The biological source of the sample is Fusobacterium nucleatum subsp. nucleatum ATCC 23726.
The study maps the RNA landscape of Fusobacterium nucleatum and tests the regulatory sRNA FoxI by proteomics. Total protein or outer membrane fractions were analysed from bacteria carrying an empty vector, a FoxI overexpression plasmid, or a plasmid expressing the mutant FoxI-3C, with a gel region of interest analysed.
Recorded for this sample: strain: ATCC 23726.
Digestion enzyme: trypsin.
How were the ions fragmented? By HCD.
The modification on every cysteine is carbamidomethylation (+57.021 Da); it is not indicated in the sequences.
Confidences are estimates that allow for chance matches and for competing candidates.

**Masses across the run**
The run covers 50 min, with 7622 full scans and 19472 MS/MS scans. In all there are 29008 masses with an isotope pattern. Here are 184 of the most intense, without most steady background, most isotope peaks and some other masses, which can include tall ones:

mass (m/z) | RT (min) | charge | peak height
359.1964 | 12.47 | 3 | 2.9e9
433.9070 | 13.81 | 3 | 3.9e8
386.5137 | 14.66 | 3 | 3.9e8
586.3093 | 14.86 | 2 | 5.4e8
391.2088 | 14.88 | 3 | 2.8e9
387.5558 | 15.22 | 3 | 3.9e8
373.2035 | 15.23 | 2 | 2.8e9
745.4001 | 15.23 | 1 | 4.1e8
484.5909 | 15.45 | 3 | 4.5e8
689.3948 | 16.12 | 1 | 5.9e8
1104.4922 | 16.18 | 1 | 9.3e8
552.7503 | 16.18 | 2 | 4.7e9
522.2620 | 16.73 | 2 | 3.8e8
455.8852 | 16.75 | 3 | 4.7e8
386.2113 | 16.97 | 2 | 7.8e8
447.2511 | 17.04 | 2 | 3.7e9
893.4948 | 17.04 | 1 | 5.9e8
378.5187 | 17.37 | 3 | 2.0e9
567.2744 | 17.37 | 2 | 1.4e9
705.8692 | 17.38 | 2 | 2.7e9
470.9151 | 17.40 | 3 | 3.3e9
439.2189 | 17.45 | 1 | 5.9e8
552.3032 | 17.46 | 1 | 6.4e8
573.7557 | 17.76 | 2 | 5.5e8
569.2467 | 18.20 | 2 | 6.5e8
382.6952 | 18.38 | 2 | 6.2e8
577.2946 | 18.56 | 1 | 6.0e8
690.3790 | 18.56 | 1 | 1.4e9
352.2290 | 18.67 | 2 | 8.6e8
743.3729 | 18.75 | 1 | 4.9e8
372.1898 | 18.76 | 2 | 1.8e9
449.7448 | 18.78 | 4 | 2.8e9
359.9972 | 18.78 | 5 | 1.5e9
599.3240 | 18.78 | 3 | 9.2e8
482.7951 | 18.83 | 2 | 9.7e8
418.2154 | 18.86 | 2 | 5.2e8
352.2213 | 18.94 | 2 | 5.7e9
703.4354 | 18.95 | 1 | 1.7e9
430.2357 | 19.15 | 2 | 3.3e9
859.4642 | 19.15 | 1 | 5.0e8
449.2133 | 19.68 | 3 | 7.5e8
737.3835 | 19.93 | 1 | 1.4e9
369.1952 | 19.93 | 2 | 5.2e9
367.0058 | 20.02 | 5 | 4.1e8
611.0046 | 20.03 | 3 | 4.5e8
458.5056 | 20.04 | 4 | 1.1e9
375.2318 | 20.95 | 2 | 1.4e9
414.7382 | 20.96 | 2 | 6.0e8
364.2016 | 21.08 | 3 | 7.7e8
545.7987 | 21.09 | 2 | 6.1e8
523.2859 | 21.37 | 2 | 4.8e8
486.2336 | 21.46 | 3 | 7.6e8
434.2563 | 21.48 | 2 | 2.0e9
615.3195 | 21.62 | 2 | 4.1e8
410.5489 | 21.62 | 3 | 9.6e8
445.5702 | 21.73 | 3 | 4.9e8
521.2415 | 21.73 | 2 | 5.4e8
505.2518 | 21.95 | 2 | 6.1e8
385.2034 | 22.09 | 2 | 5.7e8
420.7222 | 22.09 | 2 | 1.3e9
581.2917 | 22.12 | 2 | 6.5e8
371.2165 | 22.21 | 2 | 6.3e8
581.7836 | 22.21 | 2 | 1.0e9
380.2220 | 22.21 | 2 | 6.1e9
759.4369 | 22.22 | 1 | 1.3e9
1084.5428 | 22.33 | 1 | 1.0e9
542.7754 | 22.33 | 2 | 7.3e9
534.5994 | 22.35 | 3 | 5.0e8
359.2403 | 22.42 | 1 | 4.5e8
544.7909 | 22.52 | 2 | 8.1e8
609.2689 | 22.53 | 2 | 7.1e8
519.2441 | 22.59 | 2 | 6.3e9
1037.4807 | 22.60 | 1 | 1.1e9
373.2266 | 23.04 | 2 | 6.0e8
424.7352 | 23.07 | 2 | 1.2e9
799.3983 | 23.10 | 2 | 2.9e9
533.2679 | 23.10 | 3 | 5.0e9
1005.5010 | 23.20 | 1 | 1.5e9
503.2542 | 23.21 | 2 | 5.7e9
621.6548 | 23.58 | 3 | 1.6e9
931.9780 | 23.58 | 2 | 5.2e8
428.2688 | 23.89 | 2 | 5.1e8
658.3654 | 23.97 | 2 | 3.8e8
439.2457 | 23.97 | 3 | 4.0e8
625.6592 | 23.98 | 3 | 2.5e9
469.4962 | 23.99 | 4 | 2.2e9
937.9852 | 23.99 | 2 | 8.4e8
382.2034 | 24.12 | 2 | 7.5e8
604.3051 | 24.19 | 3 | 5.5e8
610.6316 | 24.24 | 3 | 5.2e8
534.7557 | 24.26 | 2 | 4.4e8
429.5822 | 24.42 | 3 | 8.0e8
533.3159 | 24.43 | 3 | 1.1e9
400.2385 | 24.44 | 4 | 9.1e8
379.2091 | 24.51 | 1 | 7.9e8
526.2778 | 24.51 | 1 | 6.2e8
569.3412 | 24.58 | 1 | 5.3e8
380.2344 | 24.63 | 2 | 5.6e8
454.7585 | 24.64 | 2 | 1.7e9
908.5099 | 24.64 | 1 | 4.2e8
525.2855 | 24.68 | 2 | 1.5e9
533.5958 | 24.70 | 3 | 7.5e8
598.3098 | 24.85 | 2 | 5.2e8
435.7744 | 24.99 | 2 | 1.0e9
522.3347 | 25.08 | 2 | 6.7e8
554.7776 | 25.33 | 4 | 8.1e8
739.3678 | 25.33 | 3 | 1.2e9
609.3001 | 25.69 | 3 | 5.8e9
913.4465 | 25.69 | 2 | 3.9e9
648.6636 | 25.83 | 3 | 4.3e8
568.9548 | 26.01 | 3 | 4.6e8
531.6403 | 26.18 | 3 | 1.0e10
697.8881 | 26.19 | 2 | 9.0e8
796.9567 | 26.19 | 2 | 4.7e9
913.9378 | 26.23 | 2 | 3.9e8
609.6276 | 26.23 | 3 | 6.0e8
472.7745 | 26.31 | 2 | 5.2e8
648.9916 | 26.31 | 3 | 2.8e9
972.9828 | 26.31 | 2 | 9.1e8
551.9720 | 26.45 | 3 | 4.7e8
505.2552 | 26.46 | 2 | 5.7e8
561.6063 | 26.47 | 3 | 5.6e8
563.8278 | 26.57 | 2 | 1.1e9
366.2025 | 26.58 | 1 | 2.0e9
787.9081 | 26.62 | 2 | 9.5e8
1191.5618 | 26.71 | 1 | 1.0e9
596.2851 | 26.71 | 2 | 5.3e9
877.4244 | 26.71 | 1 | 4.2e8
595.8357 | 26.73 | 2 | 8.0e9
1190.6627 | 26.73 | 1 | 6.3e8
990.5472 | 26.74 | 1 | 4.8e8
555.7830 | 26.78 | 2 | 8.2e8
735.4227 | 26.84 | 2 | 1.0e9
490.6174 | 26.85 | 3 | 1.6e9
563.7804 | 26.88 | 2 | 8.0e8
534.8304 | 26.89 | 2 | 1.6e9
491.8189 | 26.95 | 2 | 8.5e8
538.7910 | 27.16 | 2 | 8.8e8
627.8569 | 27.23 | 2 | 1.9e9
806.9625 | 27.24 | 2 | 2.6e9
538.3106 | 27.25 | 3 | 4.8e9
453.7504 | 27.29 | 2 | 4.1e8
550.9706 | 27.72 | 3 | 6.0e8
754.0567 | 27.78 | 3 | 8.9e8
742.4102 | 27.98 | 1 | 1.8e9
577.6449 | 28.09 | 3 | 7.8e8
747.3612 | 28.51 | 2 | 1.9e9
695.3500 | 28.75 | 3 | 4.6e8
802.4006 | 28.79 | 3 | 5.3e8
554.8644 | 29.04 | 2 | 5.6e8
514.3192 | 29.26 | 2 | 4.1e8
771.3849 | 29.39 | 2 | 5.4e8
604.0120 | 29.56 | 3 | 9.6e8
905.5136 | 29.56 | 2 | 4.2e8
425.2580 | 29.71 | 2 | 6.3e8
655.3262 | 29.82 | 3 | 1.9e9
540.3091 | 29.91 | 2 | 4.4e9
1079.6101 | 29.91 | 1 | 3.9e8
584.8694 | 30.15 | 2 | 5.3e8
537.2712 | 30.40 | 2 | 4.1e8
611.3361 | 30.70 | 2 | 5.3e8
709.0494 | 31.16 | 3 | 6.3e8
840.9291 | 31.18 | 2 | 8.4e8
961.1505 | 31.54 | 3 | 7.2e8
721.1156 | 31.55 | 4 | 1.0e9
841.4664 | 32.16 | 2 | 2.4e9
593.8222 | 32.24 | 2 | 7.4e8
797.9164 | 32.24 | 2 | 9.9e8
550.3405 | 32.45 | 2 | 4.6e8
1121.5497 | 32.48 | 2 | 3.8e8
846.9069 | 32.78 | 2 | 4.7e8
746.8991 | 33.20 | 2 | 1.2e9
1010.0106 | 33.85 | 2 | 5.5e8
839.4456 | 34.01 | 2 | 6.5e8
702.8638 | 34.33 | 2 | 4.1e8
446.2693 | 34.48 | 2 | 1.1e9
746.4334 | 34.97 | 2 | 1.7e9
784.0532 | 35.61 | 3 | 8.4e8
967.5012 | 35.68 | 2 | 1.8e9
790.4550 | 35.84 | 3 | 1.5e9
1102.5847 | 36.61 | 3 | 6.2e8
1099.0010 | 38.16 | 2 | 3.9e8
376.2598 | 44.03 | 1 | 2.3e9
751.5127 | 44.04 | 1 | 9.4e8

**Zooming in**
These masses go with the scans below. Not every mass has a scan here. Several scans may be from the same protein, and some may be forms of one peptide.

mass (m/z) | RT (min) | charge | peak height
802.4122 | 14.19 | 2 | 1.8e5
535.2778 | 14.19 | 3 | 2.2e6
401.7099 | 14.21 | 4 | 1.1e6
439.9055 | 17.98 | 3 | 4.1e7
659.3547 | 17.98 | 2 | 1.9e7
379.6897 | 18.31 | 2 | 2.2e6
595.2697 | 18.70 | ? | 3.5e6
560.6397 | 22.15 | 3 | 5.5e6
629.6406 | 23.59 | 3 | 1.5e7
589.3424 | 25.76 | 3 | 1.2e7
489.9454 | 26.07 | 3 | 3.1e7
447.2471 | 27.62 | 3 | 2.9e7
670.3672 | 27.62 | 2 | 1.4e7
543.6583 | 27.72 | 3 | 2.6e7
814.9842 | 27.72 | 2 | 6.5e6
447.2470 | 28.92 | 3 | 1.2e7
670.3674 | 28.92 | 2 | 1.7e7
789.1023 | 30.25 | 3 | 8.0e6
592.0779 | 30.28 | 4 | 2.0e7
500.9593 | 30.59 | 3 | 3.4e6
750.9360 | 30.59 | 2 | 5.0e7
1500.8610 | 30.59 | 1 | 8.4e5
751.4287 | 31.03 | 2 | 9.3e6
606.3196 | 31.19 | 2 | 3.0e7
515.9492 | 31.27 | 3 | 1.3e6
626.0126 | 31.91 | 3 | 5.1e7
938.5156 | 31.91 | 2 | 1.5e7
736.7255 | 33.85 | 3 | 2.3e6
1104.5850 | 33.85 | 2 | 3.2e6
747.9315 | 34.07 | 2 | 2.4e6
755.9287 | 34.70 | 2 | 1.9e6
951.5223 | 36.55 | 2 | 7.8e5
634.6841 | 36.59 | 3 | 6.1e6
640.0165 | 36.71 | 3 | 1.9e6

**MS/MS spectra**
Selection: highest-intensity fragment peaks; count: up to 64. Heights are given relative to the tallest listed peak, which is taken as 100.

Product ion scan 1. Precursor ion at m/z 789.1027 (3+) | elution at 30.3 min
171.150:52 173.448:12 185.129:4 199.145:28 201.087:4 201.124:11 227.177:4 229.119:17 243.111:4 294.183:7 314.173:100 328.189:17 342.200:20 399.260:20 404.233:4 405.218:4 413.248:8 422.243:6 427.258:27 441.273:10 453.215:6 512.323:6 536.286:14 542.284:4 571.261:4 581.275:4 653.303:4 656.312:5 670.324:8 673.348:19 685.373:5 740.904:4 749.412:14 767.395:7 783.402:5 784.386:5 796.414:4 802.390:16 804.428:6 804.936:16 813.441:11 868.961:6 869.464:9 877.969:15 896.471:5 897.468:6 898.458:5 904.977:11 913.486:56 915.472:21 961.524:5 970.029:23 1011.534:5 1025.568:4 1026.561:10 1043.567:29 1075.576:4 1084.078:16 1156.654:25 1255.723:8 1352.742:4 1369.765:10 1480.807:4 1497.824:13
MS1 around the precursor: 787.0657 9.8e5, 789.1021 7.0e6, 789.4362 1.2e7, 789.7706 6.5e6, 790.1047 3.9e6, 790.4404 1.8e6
First choice: VVDLIAEQGANVIKLEHNQFK (99%)
From: threonine ammonia-lyase (ilvA, D5RDB3)
Explained peaks:
171.15 a2
185.13 int. IA
199.15 b2
201.09 int. AE
201.12 int. DL-28
227.18 int. LI
229.12 int. DL
243.11 int. NQ
294.18 y2
314.17 b3
328.19 int. VDL
399.26 a4
404.23 y3-18
405.22 y3-17
422.24 y3
427.26 b4
441.27 int. VDLI
536.29 y4
673.35 y5
740.90 y13-17^2+
749.41 y13^2+
802.39 y6
804.94 y14-17^2+
813.44 y14^2+
868.96 y15-18^2+
869.46 y15-18^2+ 13C
877.97 y15^2+
897.47 y7-18
904.98 y16-17^2+
913.49 y16^2+
915.47 y7
961.52 y17-17^2+
970.03 y17^2+
1043.57 y8
1075.58 y19-17^2+
1084.08 y19^2+
1156.65 y9
1255.72 y10
1352.74 y11-17
1369.77 y11
1480.81 y13-17
1497.82 y13

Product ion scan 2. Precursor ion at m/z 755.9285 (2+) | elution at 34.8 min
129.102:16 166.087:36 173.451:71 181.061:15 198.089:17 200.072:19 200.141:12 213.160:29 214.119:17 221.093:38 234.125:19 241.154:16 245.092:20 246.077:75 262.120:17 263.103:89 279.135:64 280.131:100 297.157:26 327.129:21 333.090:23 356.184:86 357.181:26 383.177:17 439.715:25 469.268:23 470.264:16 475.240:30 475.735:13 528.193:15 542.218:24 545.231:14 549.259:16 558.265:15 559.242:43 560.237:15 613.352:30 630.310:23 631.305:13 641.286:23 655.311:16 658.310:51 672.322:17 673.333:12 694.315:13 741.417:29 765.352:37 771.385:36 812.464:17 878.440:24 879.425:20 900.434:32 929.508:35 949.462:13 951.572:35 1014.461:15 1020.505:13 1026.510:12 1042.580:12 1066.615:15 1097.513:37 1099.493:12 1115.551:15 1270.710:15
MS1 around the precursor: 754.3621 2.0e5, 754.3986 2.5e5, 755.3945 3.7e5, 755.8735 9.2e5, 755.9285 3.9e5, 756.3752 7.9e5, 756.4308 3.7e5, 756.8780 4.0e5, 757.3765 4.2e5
First choice: (+42.01)-VVDLIAEQGANVIK (35%)
From: threonine ammonia-lyase (ilvA, D5RDB3), if the peptide is right
Explained peaks:
129.10 y1-18
213.16 a2
241.15 b2
356.18 b3
469.27 b4
929.51 y9
1042.58 y10
1270.71 y12

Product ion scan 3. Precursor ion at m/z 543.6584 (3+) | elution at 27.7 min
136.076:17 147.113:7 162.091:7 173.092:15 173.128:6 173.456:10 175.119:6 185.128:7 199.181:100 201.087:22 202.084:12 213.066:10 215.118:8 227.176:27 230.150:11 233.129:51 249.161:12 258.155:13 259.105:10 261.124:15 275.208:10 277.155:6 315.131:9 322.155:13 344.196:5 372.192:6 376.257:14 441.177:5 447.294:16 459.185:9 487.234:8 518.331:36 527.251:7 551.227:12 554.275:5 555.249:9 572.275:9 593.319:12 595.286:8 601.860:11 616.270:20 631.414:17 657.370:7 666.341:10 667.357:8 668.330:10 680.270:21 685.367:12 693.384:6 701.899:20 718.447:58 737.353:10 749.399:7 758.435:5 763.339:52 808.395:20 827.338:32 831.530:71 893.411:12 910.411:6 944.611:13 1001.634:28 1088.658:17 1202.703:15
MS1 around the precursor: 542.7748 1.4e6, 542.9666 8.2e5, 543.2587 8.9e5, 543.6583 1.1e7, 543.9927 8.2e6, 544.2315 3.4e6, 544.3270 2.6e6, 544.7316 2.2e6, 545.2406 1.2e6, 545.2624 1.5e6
First choice: IIAENSGILSIAATKK (99%)
From: threonine ammonia-lyase (ilvA, D5RDB3)
Explained peaks:
147.11 y1
173.09 int. AT
185.13 int. IA
199.18 a2
201.09 int. AE
202.08 int. NS
227.18 b2
230.15 int. TK
259.11 int. NSG
275.21 y2
315.13 int. AEN
376.26 y3
447.29 y4
518.33 y5
601.86 y12^2+
631.41 y6
657.37 y13-18^2+
668.33 b7-17
693.38 y14-17^2+
701.90 y14^2+
718.45 y7
758.44 y15^2+
831.53 y8
944.61 y9
1001.63 y10
1088.66 y11
1202.70 y12

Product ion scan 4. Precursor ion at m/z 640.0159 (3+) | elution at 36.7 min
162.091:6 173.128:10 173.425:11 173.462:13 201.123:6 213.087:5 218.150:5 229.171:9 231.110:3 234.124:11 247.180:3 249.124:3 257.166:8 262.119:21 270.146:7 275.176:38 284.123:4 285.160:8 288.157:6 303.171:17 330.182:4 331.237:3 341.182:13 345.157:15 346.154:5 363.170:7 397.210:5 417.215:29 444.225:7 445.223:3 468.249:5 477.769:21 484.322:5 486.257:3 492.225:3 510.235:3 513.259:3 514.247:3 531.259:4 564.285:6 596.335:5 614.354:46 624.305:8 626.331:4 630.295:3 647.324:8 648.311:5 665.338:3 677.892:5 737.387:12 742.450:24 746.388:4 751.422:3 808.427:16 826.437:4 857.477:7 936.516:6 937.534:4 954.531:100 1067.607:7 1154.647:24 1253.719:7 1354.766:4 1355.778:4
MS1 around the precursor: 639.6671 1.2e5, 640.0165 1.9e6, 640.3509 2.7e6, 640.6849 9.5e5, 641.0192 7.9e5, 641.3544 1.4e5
First choice: (+42.01)-IFNFTVSIPDKPGELAK (85%)
From: threonine ammonia-lyase (ilvA, D5RDB3)
Explained peaks:
201.12 y2-17
213.09 int. PD
218.15 y2
234.12 int. FN-28
249.12 int. FT
262.12 int. FN
270.15 int. TVS-18
275.18 a2
285.16 b2-18
288.16 int. TVS
303.17 b2
331.24 y3
341.18 int. PDK
345.16 int. NFT-18
363.17 int. NFT
397.21 int. PGEL
417.22 b3
468.25 int. PGELA
477.77 y9^2+
510.24 int. FNFT
564.29 b4
614.35 y6
624.31 int. PDKPGE
647.32 b5-18
648.31 b5-17
665.34 b5
677.89 y13^2+
742.45 y7
746.39 b6-18
751.42 y14^2+
857.48 y8
936.52 y9-18
954.53 y9
1067.61 y10
1154.65 y11
1253.72 y12
1354.77 y13
1355.78 y13 13C

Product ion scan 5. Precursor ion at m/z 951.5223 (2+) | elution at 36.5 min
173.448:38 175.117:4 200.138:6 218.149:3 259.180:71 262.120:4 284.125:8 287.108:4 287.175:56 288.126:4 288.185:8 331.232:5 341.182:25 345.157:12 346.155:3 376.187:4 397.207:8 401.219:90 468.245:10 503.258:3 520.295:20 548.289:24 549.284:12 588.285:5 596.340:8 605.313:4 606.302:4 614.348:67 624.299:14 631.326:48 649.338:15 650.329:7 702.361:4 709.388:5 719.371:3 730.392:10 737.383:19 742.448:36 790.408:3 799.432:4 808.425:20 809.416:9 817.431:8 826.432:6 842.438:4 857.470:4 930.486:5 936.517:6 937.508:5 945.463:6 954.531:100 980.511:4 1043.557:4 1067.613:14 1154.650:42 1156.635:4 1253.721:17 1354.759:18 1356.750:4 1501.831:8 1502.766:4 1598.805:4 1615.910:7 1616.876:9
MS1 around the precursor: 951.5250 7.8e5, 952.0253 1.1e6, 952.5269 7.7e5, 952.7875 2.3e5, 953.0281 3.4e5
Compared with scan 4, this peptide measures about 16.00 Da lighter. The peaks in common include that scan's y6, y7, y8, y9, y10, y11, y12 and y13. Moved by the same mass: scan 4's b2 to 287.18, b3 to 401.22, b4 to 548.29, b5 to 649.34.
First choice: (+26.02)-IFNFTVSIPDKPGELAK (90%)
From: threonine ammonia-lyase (ilvA, D5RDB3)
Explained peaks:
200.14 y2-18
218.15 y2
259.18 a2
262.12 int. FN
284.13 int. PGE
287.18 b2
331.23 y3
341.18 int. PDK
397.21 int. PGEL
401.22 b3
468.25 int. PGELA
520.30 a4
548.29 b4
596.34 y6-18
614.35 y6
624.30 int. PDKPGE
631.33 b5-18
649.34 b5
730.39 b6-18
742.45 y7
799.43 y15-18^2+
808.43 y15^2+
817.43 b7-18
857.47 y8
936.52 y9-18
937.51 y9-17
954.53 y9
1067.61 y10
1154.65 y11
1253.72 y12
1354.76 y13
1501.83 y14

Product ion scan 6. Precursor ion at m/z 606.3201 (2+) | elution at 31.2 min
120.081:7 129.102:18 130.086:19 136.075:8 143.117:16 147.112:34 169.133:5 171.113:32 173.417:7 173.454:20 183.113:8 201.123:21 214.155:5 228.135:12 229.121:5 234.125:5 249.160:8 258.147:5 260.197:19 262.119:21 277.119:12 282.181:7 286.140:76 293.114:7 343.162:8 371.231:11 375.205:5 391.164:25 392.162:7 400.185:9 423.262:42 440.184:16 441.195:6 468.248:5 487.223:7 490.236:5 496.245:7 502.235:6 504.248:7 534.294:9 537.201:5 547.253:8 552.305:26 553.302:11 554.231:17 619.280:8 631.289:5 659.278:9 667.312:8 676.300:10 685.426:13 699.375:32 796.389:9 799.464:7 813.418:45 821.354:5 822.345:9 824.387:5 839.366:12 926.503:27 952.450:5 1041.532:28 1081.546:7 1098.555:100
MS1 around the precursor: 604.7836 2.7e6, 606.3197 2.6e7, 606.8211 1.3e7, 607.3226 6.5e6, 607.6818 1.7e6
First choice: IGDLNFEYIK (99%)
From: threonine ammonia-lyase (ilvA, D5RDB3)
Explained peaks:
120.08 F immonium
129.10 y1-18
130.09 y1-17
136.08 Y immonium
143.12 a2
147.11 y1
171.11 b2
201.12 int. DL-28
228.14 int. LN
229.12 int. DL
234.13 int. NF-28
258.15 a3
260.20 y2
262.12 int. NF
277.12 int. FE
286.14 b3
293.11 int. EY
343.16 int. DLN
375.21 int. LNF
391.16 int. NFE
400.19 int. GDLN
423.26 y3
440.18 int. FEY
496.25 b5-17
504.25 int. LNFE
534.29 y4-18
552.31 y4
554.23 int. NFEY
699.38 y5
796.39 y6-17
813.42 y6
926.50 y7
952.45 b8
1041.53 y8
1098.56 y9

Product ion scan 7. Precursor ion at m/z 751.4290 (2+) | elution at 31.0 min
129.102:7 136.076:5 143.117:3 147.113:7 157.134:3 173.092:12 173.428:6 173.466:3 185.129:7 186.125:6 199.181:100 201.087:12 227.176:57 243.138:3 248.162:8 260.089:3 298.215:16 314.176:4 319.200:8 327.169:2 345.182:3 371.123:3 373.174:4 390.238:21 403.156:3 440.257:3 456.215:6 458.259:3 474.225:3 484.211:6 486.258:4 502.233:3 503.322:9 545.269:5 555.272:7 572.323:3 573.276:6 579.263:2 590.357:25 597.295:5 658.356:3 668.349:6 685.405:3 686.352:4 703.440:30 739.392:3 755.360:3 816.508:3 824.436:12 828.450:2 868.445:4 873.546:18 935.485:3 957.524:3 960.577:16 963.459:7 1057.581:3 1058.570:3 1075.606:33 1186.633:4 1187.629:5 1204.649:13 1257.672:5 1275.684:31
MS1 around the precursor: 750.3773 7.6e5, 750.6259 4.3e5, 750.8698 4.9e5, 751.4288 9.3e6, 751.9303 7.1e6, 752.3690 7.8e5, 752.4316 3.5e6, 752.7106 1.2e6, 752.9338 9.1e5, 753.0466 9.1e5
Compared with scan 3, the neutral mass is about 127.11 Da lighter. Recurring here: that scan's b2 and y1. Moved by the same mass: that scan's y12 to 1075.61 (y11 here).
First choice: IIAEN(+0.98)SGILSIAATK (99%)
From: threonine ammonia-lyase (ilvA, D5RDB3)
Explained peaks:
129.10 y1-18
147.11 y1
157.13 int. IA-28
173.09 int. AT
185.13 int. IA
199.18 a2
201.09 int. AE
227.18 b2
248.16 y2
260.09 int. N(+0.98)SG
298.22 b3
314.18 int. IAE
319.20 y3
373.17 int. N(+0.98)SGI
390.24 y4
503.32 y5
590.36 y6
703.44 y7
873.55 y9
960.58 y10
1058.57 y11-17
1075.61 y11
1186.63 y12-18
1187.63 y12-17
1204.65 y12
1257.67 y13-18
1275.68 y13

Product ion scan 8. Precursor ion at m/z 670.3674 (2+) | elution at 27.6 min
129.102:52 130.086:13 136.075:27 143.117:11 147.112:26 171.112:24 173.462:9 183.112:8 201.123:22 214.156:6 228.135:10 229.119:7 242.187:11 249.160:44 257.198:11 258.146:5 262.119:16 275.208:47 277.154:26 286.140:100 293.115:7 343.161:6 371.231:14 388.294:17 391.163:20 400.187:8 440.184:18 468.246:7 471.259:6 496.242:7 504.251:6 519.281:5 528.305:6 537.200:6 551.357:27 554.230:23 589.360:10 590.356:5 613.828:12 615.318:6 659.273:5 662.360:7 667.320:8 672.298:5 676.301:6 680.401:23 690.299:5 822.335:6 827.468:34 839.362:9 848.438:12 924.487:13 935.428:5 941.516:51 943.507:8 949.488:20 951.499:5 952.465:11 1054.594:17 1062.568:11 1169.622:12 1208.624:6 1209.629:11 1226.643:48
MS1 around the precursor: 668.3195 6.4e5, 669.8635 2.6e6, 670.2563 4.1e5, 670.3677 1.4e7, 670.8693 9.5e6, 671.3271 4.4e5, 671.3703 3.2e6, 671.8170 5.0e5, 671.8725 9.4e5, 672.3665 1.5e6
Against scan 6, this peptide measures about 128.09 Da heavier. Shared peaks include scan 6's b2, b3 and y1. Shifted by that mass: that scan's y2 to 388.29 (y3 here), y3 to 551.36 (y4 here), y4 to 680.40 (y5 here), y5 to 827.47 (y6 here), y6 to 941.52 (y7 here).
First choice: IGDLNFEYIKK (99%)
From: threonine ammonia-lyase (ilvA, D5RDB3)
Explained peaks:
129.10 y1-18
130.09 y1-17
136.08 Y immonium
143.12 a2
147.11 y1
171.11 b2
201.12 int. DL-28
228.14 int. LN
229.12 int. DL
242.19 int. IK
249.16 int. YI-28
257.20 y2-18
258.15 a3
262.12 int. NF
275.21 y2
277.15 int. YI
286.14 b3
293.12 int. EY
343.16 int. DLN
388.29 y3
391.16 int. NFE
440.18 int. FEY
471.26 y7^2+
496.24 b5-17
551.36 y4
554.23 int. NFEY
613.83 y10^2+
680.40 y5
827.47 y6
924.49 y7-17
941.52 y7
1054.59 y8
1169.62 y9
1208.62 y10-18
1209.63 y10-17
1226.64 y10

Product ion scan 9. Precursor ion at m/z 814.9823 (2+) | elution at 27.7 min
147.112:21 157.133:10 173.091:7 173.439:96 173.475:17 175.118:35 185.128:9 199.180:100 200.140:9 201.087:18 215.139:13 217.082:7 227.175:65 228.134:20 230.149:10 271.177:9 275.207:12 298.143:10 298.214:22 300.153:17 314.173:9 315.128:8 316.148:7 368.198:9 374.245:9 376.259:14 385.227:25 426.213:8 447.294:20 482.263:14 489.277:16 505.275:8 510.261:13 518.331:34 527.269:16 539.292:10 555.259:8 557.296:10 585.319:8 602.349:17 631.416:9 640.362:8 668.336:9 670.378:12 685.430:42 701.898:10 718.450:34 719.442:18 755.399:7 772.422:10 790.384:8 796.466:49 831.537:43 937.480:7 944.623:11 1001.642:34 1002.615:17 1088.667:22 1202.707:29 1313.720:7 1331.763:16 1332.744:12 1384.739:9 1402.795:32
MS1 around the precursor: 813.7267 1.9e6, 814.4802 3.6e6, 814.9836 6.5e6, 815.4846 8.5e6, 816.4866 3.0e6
Same neutral mass as scan 3, in a different charge state and at about the same time. Recurring here: scan 3's y6, y7, y8, y9, y10, y11, y12 and y14^2+.
First choice: IIAENSGILSIAATKK (99%)
From: threonine ammonia-lyase (ilvA, D5RDB3)
Explained peaks:
147.11 y1
157.13 int. IA-28
173.09 int. AT
185.13 int. IA
199.18 a2
201.09 int. AE
227.18 b2
230.15 int. TK
275.21 y2
298.21 b3
314.17 int. IAE
376.26 y3
447.29 y4
518.33 y5
631.42 y6
668.34 b7-17
701.90 y14^2+
718.45 y7
831.54 y8
944.62 y9
1001.64 y10
1088.67 y11
1202.71 y12
1313.72 y13-18
1331.76 y13
1402.80 y14

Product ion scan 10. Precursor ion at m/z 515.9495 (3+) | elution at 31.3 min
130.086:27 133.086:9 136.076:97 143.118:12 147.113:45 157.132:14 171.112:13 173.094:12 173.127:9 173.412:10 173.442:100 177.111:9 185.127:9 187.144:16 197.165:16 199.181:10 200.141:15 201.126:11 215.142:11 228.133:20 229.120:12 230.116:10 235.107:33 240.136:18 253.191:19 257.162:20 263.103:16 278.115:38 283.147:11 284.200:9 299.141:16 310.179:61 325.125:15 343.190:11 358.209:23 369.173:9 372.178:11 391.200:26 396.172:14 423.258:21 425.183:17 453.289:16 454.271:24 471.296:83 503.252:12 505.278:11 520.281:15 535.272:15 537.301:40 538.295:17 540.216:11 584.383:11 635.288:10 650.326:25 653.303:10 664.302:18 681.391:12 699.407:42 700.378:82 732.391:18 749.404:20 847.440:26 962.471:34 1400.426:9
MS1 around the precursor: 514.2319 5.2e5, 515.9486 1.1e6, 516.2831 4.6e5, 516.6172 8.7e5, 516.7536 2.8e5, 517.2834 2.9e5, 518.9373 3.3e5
First choice: KQTLIDFYNLYK (99%)
From: Bifunctional protein GlmU (glmU, D5RDF8)
Explained peaks:
130.09 y1-17
136.08 Y immonium
147.11 y1
187.14 int. TL-28
200.14 int. NL-28
201.13 int. ID-28
215.14 int. TL
228.13 int. NL
229.12 int. ID
230.12 int. QT
235.11 int. DF-28
240.14 b2-17
257.16 b2
263.10 int. DF
278.12 int. YN
310.18 y2
358.21 b3
391.20 int. YNL
423.26 y3
425.18 int. FYN
453.29 b4-18
454.27 b4-17
471.30 b4
505.28 b8^2+
520.28 y4-17
537.30 y4
540.22 int. DFYN
584.38 b5
681.39 b6-18
699.41 b6
700.38 y5
847.44 y6
962.47 y7

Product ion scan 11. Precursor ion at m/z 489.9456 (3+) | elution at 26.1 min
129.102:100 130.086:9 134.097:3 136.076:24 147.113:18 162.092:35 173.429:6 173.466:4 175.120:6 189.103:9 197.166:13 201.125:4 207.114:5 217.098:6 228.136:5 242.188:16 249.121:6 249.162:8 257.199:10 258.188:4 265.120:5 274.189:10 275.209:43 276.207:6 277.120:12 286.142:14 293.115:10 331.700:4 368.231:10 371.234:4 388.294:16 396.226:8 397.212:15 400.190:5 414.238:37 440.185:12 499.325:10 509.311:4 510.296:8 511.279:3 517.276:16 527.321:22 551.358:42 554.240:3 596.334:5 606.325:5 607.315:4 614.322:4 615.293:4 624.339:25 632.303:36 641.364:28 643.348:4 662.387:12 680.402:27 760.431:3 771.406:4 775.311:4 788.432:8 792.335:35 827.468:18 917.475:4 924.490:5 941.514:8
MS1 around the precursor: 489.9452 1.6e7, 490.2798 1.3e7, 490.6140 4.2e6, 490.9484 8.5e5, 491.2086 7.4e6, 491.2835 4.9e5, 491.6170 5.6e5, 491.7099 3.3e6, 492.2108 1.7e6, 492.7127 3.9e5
Against scan 8, the neutral mass is about 128.09 Da heavier. Recurring here: scan 8's y1, y2, y3, y4, y5, y6 and y7. Moved by the same mass: that scan's b3 to 414.24 (b4 here).
First choice: KIGDLNFEYIKK (99%)
From: threonine ammonia-lyase (ilvA, D5RDB3)
Explained peaks:
129.10 y1-18
130.09 y1-17
136.08 Y immonium
147.11 y1
228.14 int. LN
242.19 b2
257.20 y2-18
265.12 int. EY-28
275.21 y2
277.12 int. FE
286.14 int. IGD
293.12 int. EY
331.70 y5-18^2+
388.29 y3
396.23 b4-18
397.21 b4-17
414.24 b4
440.19 int. FEY
499.33 a5
509.31 b5-18
510.30 b5-17
527.32 b5
551.36 y4
624.34 b6-17
641.36 b6
662.39 y5-18
680.40 y5
771.41 b7-17
788.43 b7
827.47 y6
917.48 b8
924.49 y7-17
941.51 y7

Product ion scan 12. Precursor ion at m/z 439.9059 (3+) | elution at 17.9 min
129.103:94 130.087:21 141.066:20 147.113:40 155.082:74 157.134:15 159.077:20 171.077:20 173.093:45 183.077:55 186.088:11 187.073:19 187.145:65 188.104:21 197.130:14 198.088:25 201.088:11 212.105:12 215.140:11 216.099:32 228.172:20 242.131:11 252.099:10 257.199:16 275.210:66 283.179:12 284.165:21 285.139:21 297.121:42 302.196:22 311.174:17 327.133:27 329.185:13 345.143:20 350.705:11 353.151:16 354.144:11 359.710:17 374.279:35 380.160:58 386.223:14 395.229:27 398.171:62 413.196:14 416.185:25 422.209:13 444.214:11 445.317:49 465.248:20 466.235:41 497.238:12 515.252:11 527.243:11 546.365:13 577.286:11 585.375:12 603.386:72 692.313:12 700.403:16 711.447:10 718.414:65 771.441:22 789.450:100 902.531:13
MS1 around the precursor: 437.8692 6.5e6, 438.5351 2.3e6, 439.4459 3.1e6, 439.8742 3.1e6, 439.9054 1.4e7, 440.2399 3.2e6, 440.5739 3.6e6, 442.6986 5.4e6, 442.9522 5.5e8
First choice: EANTIADGTAVKK (99%)
From: threonine ammonia-lyase (ilvA, D5RDB3)
Explained peaks:
129.10 y1-18
130.09 y1-17
141.07 int. GT-18
147.11 y1
159.08 int. GT
173.09 a2
183.08 b2-18
186.09 int. AN
187.07 int. AD
187.15 int. TI-28
188.10 int. NT-28
197.13 int. TI-18
198.09 int. NT-18
201.09 b2
215.14 int. TI
216.10 int. NT
228.17 int. VK
257.20 y2-18
275.21 y2
297.12 b3-18
302.20 y6^2+
311.17 int. NTI-18
329.19 int. NTI
345.14 int. ADGT
350.71 y7-18^2+
359.71 y7^2+
374.28 y3
386.22 y8-18^2+
395.23 y8^2+
398.17 b4-18
445.32 y4
546.37 y5
585.38 y6-18
603.39 y6
700.40 y7-18
718.41 y7
771.44 y8-18
789.45 y8
902.53 y9

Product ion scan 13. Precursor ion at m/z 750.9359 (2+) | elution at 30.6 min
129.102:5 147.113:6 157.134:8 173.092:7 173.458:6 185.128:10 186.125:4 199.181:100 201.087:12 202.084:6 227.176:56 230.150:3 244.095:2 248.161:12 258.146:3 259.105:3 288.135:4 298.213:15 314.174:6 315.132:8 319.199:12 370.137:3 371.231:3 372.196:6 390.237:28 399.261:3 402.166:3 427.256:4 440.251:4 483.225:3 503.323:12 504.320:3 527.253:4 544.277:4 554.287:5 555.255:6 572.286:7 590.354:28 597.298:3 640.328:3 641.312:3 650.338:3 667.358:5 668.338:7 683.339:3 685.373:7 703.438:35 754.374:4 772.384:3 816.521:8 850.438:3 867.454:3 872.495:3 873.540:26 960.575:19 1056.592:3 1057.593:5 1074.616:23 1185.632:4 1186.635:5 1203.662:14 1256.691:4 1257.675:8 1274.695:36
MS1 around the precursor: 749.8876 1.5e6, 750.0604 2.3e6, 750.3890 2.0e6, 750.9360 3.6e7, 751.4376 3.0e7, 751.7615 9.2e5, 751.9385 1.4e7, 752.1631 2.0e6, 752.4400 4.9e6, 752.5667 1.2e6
Against scan 7, this peptide measures about 0.99 Da lighter. Recurring here: that scan's y2, y3, y4, y5, y6, y7, y9 and y10. Shifted by that mass: that scan's y11 to 1074.62, y12 to 1203.66, y13 to 1274.70.
First choice: IIAENSGILSIAATK (99%)
From: threonine ammonia-lyase (ilvA, D5RDB3)
Explained peaks:
129.10 y1-18
147.11 y1
157.13 int. IA-28
173.09 int. AT
185.13 int. IA
199.18 a2
201.09 int. AE
202.08 int. NS
227.18 b2
230.15 y2-18
244.10 int. EN
248.16 y2
258.15 int. SGI
259.11 int. NSG
298.21 b3
314.17 int. IAE
315.13 int. AEN
319.20 y3
371.23 int. SGIL
390.24 y4
399.26 a4
402.17 int. AENS
427.26 b4
503.32 y5
590.35 y6
703.44 y7
816.52 y8
873.54 y9
960.58 y10
1057.59 y11-17
1074.62 y11
1186.64 y12-17
1203.66 y12
1256.69 y13-18
1257.68 y13-17
1274.70 y13

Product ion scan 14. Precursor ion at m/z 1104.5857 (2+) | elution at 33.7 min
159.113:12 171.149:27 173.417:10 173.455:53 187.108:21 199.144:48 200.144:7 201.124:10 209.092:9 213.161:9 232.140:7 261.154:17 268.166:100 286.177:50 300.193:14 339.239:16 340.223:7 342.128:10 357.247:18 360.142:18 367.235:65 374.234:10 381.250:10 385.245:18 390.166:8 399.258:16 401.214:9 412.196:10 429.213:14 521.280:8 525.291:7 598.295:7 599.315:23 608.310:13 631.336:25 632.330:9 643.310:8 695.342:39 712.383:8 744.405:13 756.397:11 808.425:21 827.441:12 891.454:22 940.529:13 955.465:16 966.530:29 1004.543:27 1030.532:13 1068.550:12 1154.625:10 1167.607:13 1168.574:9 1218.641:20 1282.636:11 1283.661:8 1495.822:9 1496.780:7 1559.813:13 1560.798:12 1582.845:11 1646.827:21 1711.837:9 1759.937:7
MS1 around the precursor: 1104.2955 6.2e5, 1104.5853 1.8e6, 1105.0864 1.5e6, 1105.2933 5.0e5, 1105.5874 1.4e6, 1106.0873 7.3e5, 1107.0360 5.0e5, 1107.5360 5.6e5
First choice: VVSVISGGNIDVLM(+15.99)ISSM(+15.99)INK (99%)
From: threonine ammonia-lyase (ilvA, D5RDB3)
Explained peaks:
159.11 int. VS-28
171.15 a2
187.11 int. VS
199.14 b2
201.12 int. IS
213.16 int. VI
261.15 y2
268.17 b3-18
286.18 b3
300.19 int. SVI
367.24 b4-18
374.23 y3
385.25 b4
399.26 int. VSVI
521.28 y4
608.31 y5
695.34 y6
808.43 y7
955.47 y8
1004.54 y9-64
1068.55 y9
1167.61 y10
1218.64 y11-64
1282.64 y11
1495.82 b15-18
1496.78 b15-17
1559.81 y15-64
1582.85 b16-18
1759.94 y17-64

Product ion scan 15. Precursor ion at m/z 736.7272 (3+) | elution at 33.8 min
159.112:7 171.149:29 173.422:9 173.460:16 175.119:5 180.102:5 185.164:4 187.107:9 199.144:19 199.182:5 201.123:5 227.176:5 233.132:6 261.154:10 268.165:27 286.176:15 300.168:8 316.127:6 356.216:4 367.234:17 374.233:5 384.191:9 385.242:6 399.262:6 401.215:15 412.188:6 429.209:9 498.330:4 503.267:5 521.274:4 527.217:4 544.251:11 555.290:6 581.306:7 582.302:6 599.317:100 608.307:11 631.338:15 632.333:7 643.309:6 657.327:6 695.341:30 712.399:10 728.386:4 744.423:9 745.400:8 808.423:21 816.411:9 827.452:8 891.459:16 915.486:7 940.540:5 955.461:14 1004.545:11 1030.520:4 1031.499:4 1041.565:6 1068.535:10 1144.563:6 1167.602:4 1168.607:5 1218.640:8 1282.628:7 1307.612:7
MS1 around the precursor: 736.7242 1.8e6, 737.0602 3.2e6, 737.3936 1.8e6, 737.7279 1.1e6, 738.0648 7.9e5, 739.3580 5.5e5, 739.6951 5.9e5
Same neutral mass as scan 14, in a different charge state and at about the same time. Shared peaks include that scan's y4, y5, y6, y7, y8, y9, y10 and y11.
First choice: VVSVISGGNIDVLM(+15.99)ISSM(+15.99)INK (99%)
From: threonine ammonia-lyase (ilvA, D5RDB3)
Explained peaks:
171.15 a2
199.14 b2
261.15 y2
268.17 b3-18
286.18 b3
316.13 int. SGGN
367.23 b4-18
374.23 y3
385.24 b4
399.26 int. VSVI
498.33 b5
503.27 y4-18
521.27 y4
608.31 y5
631.34 y6-64
695.34 y6
744.42 y7-64
808.42 y7
891.46 y8-64
955.46 y8
1004.55 y9-64
1041.57 b11
1068.54 y9
1167.60 y10
1168.61 y10 13C
1218.64 y11-64
1282.63 y11

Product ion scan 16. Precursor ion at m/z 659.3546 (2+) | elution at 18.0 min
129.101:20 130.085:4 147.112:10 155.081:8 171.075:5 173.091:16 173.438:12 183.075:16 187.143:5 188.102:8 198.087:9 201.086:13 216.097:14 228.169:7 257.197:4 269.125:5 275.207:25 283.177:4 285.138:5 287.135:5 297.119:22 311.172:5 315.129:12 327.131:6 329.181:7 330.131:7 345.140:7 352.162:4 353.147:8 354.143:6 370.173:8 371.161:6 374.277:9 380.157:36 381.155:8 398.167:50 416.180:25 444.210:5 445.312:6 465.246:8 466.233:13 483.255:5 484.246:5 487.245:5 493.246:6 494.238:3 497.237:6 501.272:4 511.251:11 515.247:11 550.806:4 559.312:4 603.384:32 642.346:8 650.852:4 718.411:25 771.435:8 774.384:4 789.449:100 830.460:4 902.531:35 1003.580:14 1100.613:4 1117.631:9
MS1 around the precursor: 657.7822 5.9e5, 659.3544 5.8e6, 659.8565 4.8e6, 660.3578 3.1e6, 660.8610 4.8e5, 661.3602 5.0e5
The same neutral mass as scan 12, at another charge and at about the same time. Recurring here: scan 12's y1, y2, y3, y4, y6, y7, y8 and y9.
First choice: EANTIADGTAVKK (99%)
From: threonine ammonia-lyase (ilvA, D5RDB3)
Explained peaks:
129.10 y1-18
130.09 y1-17
147.11 y1
173.09 a2
183.08 b2-18
188.10 int. NT-28
198.09 int. NT-18
201.09 b2
216.10 int. NT
228.17 int. VK
257.20 y2-18
275.21 y2
287.14 a3
297.12 b3-18
311.17 int. NTI-18
315.13 b3
329.18 int. NTI
345.14 int. ADGT
374.28 y3
398.17 b4-18
416.18 b4
445.31 y4
511.25 b5-18
550.81 y11-17^2+
559.31 y11^2+
603.38 y6
650.85 precursor-17^2+
718.41 y7
771.44 y8-18
789.45 y8
902.53 y9
1003.58 y10
1100.61 y11-17
1117.63 y11

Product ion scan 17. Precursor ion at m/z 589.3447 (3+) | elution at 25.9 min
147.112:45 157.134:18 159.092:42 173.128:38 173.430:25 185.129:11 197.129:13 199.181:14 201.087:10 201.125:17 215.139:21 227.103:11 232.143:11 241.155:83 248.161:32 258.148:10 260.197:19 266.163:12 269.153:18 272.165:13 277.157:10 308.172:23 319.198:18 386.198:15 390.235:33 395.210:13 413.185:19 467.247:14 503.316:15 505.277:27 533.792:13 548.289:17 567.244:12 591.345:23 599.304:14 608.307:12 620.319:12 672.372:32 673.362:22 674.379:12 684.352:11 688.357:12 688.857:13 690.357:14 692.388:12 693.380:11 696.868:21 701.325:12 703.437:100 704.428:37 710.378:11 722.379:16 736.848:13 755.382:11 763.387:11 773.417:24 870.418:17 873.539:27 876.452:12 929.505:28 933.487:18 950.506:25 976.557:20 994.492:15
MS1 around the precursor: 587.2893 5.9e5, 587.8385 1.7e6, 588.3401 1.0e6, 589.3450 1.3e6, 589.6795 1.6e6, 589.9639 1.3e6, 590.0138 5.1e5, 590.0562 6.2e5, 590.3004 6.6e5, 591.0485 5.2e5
Relative to scan 13, this peptide measures about 265.16 Da heavier. The peaks in common include scan 13's y1, y2, y3, y4, y5, y7 and y9.
First choice: HKIIAENSGILSIAATK (99%)
From: threonine ammonia-lyase (ilvA, D5RDB3)
Explained peaks:
147.11 y1
248.16 y2
266.16 b2
319.20 y3
390.24 y4
467.25 b9-17^2+
503.32 y5
703.44 y7
873.54 y9
876.45 b8-17
933.49 b9-17
950.51 b9

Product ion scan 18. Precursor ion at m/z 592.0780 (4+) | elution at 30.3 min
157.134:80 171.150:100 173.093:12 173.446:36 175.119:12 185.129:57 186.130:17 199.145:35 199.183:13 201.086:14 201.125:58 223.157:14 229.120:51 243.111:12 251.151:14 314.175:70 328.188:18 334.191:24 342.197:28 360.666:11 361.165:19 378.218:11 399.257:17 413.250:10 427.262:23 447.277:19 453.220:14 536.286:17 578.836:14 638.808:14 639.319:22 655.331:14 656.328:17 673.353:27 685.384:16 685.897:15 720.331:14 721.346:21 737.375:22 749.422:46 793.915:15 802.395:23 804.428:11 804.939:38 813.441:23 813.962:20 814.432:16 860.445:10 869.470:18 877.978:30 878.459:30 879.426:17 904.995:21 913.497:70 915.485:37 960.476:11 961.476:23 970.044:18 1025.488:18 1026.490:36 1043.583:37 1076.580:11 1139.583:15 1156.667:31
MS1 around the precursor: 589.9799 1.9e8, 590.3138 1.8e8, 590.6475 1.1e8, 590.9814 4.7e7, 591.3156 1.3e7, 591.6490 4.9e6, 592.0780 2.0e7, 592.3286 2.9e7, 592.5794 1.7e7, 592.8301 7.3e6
Same neutral mass as scan 1, in a different charge state and at about the same time. Shared peaks include scan 1's y6, y7, y8, y9, y13^2+, y15^2+, y16^2+ and y17^2+.
First choice: VVDLIAEQGANVIKLEHNQFK (99%)
From: threonine ammonia-lyase (ilvA, D5RDB3)
Explained peaks:
171.15 a2
199.15 b2
201.13 int. DL-28
229.12 int. DL
243.11 int. NQ
314.18 b3
427.26 b4
536.29 y4
578.84 y9^2+
656.33 y5-17
673.35 y5
685.38 y11^2+
749.42 y13^2+
802.40 y6
804.94 y14-17^2+
869.47 y15-17^2+
877.98 y15^2+
905.00 y16-17^2+
913.50 y16^2+
915.49 y7
970.04 y17^2+
1043.58 y8
1156.67 y9

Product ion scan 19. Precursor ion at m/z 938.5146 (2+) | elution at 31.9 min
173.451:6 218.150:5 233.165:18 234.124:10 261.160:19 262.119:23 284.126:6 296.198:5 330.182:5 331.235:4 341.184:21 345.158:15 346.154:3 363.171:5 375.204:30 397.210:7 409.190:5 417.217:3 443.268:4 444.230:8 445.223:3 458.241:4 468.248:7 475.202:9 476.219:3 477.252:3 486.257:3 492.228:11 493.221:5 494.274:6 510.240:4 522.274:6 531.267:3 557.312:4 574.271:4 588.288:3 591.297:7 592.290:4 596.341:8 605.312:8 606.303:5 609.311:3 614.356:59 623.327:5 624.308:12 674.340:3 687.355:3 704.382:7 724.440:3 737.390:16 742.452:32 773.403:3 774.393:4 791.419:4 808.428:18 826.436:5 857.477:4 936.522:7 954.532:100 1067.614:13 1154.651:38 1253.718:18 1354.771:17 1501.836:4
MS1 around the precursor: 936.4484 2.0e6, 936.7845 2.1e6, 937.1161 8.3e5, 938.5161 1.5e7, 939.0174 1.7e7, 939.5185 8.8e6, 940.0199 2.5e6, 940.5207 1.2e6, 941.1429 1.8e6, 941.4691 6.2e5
Compared with scan 5, the neutral mass is about 26.02 Da lighter. Shared peaks include that scan's y7, y8, y9, y10, y11, y12, y13 and y14. Moved by the same mass: that scan's b2 to 261.16, b3 to 375.20, b4 to 522.27, b5 to 623.33.
First choice: IFNFTVSIPDKPGELAK (99%)
From: threonine ammonia-lyase (ilvA, D5RDB3)
Explained peaks:
218.15 y2
233.17 a2
234.12 int. FN-28
261.16 b2
262.12 int. FN
284.13 int. PGE
331.24 y3
341.18 int. PDK
345.16 int. NFT-18
363.17 int. NFT
375.20 b3
397.21 int. PGEL
409.19 int. FNF
468.25 int. PGELA
510.24 int. FNFT
522.27 b4
596.34 y6-18
605.31 b5-18
606.30 b5-17
614.36 y6
623.33 b5
704.38 b6-18
724.44 y7-18
742.45 y7
773.40 b14^2+
791.42 b7-18
857.48 y8
936.52 y9-18
954.53 y9
1067.61 y10
1154.65 y11
1253.72 y12
1354.77 y13
1501.84 y14

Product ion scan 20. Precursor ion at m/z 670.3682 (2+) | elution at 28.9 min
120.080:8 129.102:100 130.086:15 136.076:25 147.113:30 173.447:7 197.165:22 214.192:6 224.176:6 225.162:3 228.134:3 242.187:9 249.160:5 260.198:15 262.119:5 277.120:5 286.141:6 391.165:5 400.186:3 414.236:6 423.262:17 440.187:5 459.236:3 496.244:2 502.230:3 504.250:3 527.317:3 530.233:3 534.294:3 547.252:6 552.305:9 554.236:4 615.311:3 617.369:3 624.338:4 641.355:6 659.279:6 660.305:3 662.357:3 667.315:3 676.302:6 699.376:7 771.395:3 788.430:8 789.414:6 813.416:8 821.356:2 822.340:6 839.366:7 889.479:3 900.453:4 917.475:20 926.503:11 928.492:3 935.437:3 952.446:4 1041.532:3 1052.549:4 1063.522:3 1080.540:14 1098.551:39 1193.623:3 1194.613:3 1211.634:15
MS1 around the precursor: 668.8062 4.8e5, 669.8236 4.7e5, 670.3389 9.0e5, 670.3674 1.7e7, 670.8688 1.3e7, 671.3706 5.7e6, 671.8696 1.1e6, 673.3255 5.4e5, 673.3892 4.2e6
Compared with scan 11, this peptide measures about 128.09 Da lighter. Recurring here: that scan's b2, b4, b5, b7, b8 and y1. Moved by the same mass: scan 11's y3 to 260.20 (y2 here), y4 to 423.26 (y3 here), y5 to 552.31 (y4 here), y6 to 699.38 (y5 here), y7 to 813.42 (y6 here).
First choice: KIGDLNFEYIK (99%)
From: threonine ammonia-lyase (ilvA, D5RDB3)
Explained peaks:
120.08 F immonium
129.10 y1-18
130.09 y1-17
136.08 Y immonium
147.11 y1
214.19 a2
224.18 b2-18
225.16 b2-17
228.13 int. LN
242.19 b2
260.20 y2
262.12 int. NF
277.12 int. FE
286.14 int. IGD
391.17 int. NFE
400.19 int. GDLN
414.24 b4
423.26 y3
504.25 int. LNFE
527.32 b5
534.29 y4-18
552.31 y4
624.34 b6-17
699.38 y5
788.43 b7
813.42 y6
889.48 a8
900.45 b8-17
917.48 b8
926.50 y7
1041.53 y8
1052.55 a9
1063.52 b9-17
1080.54 b9
1098.55 y9
1193.62 b10
1194.61 y10-17
1211.63 y10

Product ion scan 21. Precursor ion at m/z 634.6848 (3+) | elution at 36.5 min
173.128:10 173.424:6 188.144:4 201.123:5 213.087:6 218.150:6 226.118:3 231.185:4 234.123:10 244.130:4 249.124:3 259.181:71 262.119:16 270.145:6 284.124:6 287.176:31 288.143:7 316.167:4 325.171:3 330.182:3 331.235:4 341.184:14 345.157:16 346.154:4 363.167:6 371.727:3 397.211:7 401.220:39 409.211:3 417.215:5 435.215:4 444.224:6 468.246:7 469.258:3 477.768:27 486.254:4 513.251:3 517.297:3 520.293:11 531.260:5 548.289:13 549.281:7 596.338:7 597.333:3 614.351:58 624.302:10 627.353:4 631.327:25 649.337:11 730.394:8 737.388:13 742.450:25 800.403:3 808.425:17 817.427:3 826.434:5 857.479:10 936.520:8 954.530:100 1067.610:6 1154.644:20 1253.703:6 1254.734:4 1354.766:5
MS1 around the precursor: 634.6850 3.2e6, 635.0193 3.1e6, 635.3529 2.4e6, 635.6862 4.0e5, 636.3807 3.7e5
Same neutral mass as scan 5, in a different charge state and at about the same time. Recurring here: that scan's y6, y7, y8, y9, y10, y11, y12 and y13.
First choice: (+26.02)-IFNFTVSIPDKPGELAK (90%)
From: threonine ammonia-lyase (ilvA, D5RDB3)
Explained peaks:
201.12 y2-17
213.09 int. PD
218.15 y2
234.12 int. FN-28
244.13 int. DK
249.12 int. FT
259.18 a2
262.12 int. FN
284.12 int. PGE
287.18 b2
331.24 y3
341.18 int. PDK
345.16 int. NFT-18
363.17 int. NFT
371.73 y7^2+
397.21 int. PGEL
401.22 b3
468.25 int. PGELA
469.26 y9-17^2+
477.77 y9^2+
517.30 y5
520.29 a4
531.26 b4-17
548.29 b4
596.34 y6-18
597.33 y6-17
614.35 y6
624.30 int. PDKPGE
627.35 y12^2+
631.33 b5-18
649.34 b5
730.39 b6-18
742.45 y7
817.43 b7-18
857.48 y8
936.52 y9-18
954.53 y9
1067.61 y10
1154.64 y11
1253.70 y12
1354.77 y13

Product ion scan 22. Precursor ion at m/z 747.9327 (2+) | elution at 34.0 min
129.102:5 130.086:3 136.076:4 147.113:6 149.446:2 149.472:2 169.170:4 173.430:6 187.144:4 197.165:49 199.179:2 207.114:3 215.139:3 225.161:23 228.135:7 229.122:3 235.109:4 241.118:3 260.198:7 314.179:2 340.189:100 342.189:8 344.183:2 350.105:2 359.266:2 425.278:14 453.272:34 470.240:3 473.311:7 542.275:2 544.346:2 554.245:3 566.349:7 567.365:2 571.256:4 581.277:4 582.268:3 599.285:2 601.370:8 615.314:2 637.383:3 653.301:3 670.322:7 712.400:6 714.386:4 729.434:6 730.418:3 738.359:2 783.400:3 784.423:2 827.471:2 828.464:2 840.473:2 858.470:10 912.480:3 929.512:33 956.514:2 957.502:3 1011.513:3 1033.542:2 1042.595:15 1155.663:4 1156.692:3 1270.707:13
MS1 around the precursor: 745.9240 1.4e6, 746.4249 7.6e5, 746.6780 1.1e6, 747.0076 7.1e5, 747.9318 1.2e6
First choice: (+26.02)-VVDLIAEQGANVIK (85%)
From: threonine ammonia-lyase (ilvA, D5RDB3)
Explained peaks:
129.10 y1-18
130.09 y1-17
147.11 y1
197.17 a2
225.16 b2
260.20 y2
340.19 b3
359.27 y3
425.28 a4
453.27 b4
473.31 y4
544.35 y5
566.35 b5
601.37 y6
712.40 y7-17
729.43 y7
858.47 y8
912.48 y9-17
929.51 y9
1042.60 y10
1155.66 y11
1270.71 y12

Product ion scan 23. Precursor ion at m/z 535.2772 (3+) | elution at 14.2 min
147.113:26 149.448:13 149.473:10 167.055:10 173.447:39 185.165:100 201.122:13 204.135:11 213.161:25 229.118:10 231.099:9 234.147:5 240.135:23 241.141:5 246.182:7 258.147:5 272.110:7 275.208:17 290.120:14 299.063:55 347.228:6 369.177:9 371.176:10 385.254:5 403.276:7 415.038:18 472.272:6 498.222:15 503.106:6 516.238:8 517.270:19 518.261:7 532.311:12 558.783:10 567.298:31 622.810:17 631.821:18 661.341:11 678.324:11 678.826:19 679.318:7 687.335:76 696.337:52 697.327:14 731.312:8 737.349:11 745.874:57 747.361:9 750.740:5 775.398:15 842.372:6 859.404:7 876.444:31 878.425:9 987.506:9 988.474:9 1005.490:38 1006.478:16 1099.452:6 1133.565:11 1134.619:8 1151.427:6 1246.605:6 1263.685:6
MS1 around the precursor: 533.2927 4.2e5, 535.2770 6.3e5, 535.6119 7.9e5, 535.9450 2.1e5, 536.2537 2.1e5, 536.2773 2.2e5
First choice: IVEEKETNEEQKK (99%)
From: Bifunctional protein GlmU (glmU, D5RDF8)
Explained peaks:
147.11 y1
185.17 a2
201.12 int. VE-28
213.16 b2
229.12 int. VE
231.10 int. ET
258.15 y4-17^2+
275.21 y2
385.25 y3-18
532.31 y4
558.78 y9-17^2+
567.30 y9^2+
622.81 y10-18^2+
631.82 y10^2+
687.34 y11-18^2+
696.34 y11^2+
737.35 y12-17^2+
745.87 y12^2+
775.40 y6
876.44 y7
988.47 y8-17
1005.49 y8

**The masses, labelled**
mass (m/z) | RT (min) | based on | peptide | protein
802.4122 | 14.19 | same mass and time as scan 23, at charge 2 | IVEEKETNEEQKK | glmU
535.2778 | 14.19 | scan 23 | IVEEKETNEEQKK | glmU
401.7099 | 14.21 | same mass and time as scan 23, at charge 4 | IVEEKETNEEQKK | glmU
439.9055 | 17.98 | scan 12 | EANTIADGTAVKK | ilvA
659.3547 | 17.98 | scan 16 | EANTIADGTAVKK | ilvA
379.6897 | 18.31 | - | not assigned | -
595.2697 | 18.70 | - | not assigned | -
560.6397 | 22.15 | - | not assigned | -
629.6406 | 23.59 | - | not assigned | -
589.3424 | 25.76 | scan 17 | HKIIAENSGILSIAATK | ilvA
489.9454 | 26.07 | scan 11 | KIGDLNFEYIKK | ilvA
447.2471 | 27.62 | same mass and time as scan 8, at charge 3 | IGDLNFEYIKK | ilvA
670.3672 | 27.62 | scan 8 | IGDLNFEYIKK | ilvA
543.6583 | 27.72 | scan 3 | IIAENSGILSIAATKK | ilvA
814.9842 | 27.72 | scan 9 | IIAENSGILSIAATKK | ilvA
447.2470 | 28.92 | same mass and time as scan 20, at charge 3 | KIGDLNFEYIK | ilvA
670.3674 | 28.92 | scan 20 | KIGDLNFEYIK | ilvA
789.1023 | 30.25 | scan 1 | VVDLIAEQGANVIKLEHNQFK | ilvA
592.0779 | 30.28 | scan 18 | VVDLIAEQGANVIKLEHNQFK | ilvA
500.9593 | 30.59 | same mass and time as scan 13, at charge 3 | IIAENSGILSIAATK | ilvA
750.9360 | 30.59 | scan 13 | IIAENSGILSIAATK | ilvA
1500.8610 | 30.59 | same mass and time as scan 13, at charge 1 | IIAENSGILSIAATK | ilvA
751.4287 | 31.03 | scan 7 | IIAEN(+0.98)SGILSIAATK | ilvA
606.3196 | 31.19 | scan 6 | IGDLNFEYIK | ilvA
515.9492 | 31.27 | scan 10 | KQTLIDFYNLYK | glmU
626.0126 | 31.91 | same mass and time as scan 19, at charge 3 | IFNFTVSIPDKPGELAK | ilvA
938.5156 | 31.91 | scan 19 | IFNFTVSIPDKPGELAK | ilvA
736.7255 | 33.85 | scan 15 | VVSVISGGNIDVLM(+15.99)ISSM(+15.99)INK | ilvA
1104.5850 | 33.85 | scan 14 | VVSVISGGNIDVLM(+15.99)ISSM(+15.99)INK | ilvA
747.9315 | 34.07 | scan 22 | (+26.02)-VVDLIAEQGANVIK | ilvA
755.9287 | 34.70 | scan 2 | (+42.01)-VVDLIAEQGANVIK (only a guess) | ilvA, if the peptide is right
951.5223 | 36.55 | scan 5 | (+26.02)-IFNFTVSIPDKPGELAK | ilvA
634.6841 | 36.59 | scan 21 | (+26.02)-IFNFTVSIPDKPGELAK | ilvA
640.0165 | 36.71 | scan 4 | (+42.01)-IFNFTVSIPDKPGELAK | ilvA

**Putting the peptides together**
- Scans 1, 3, 4, 5, 6, 7, 8, 9, 11, 12, 13, 14, 15, 16, 17, 18, 19, 20, 21 and 22: 12 peptides of threonine ammonia-lyase (ilvA, D5RDB3). These scans cover residues 223-246, 270-287, 295-315 and 323-360 of its 404 residues. Scan 2 may belong here too.
- Scans 10 and 23: 2 peptides of Bifunctional protein GlmU (glmU, D5RDF8). These scans cover residues 106-117 and 149-161 of its 446 residues.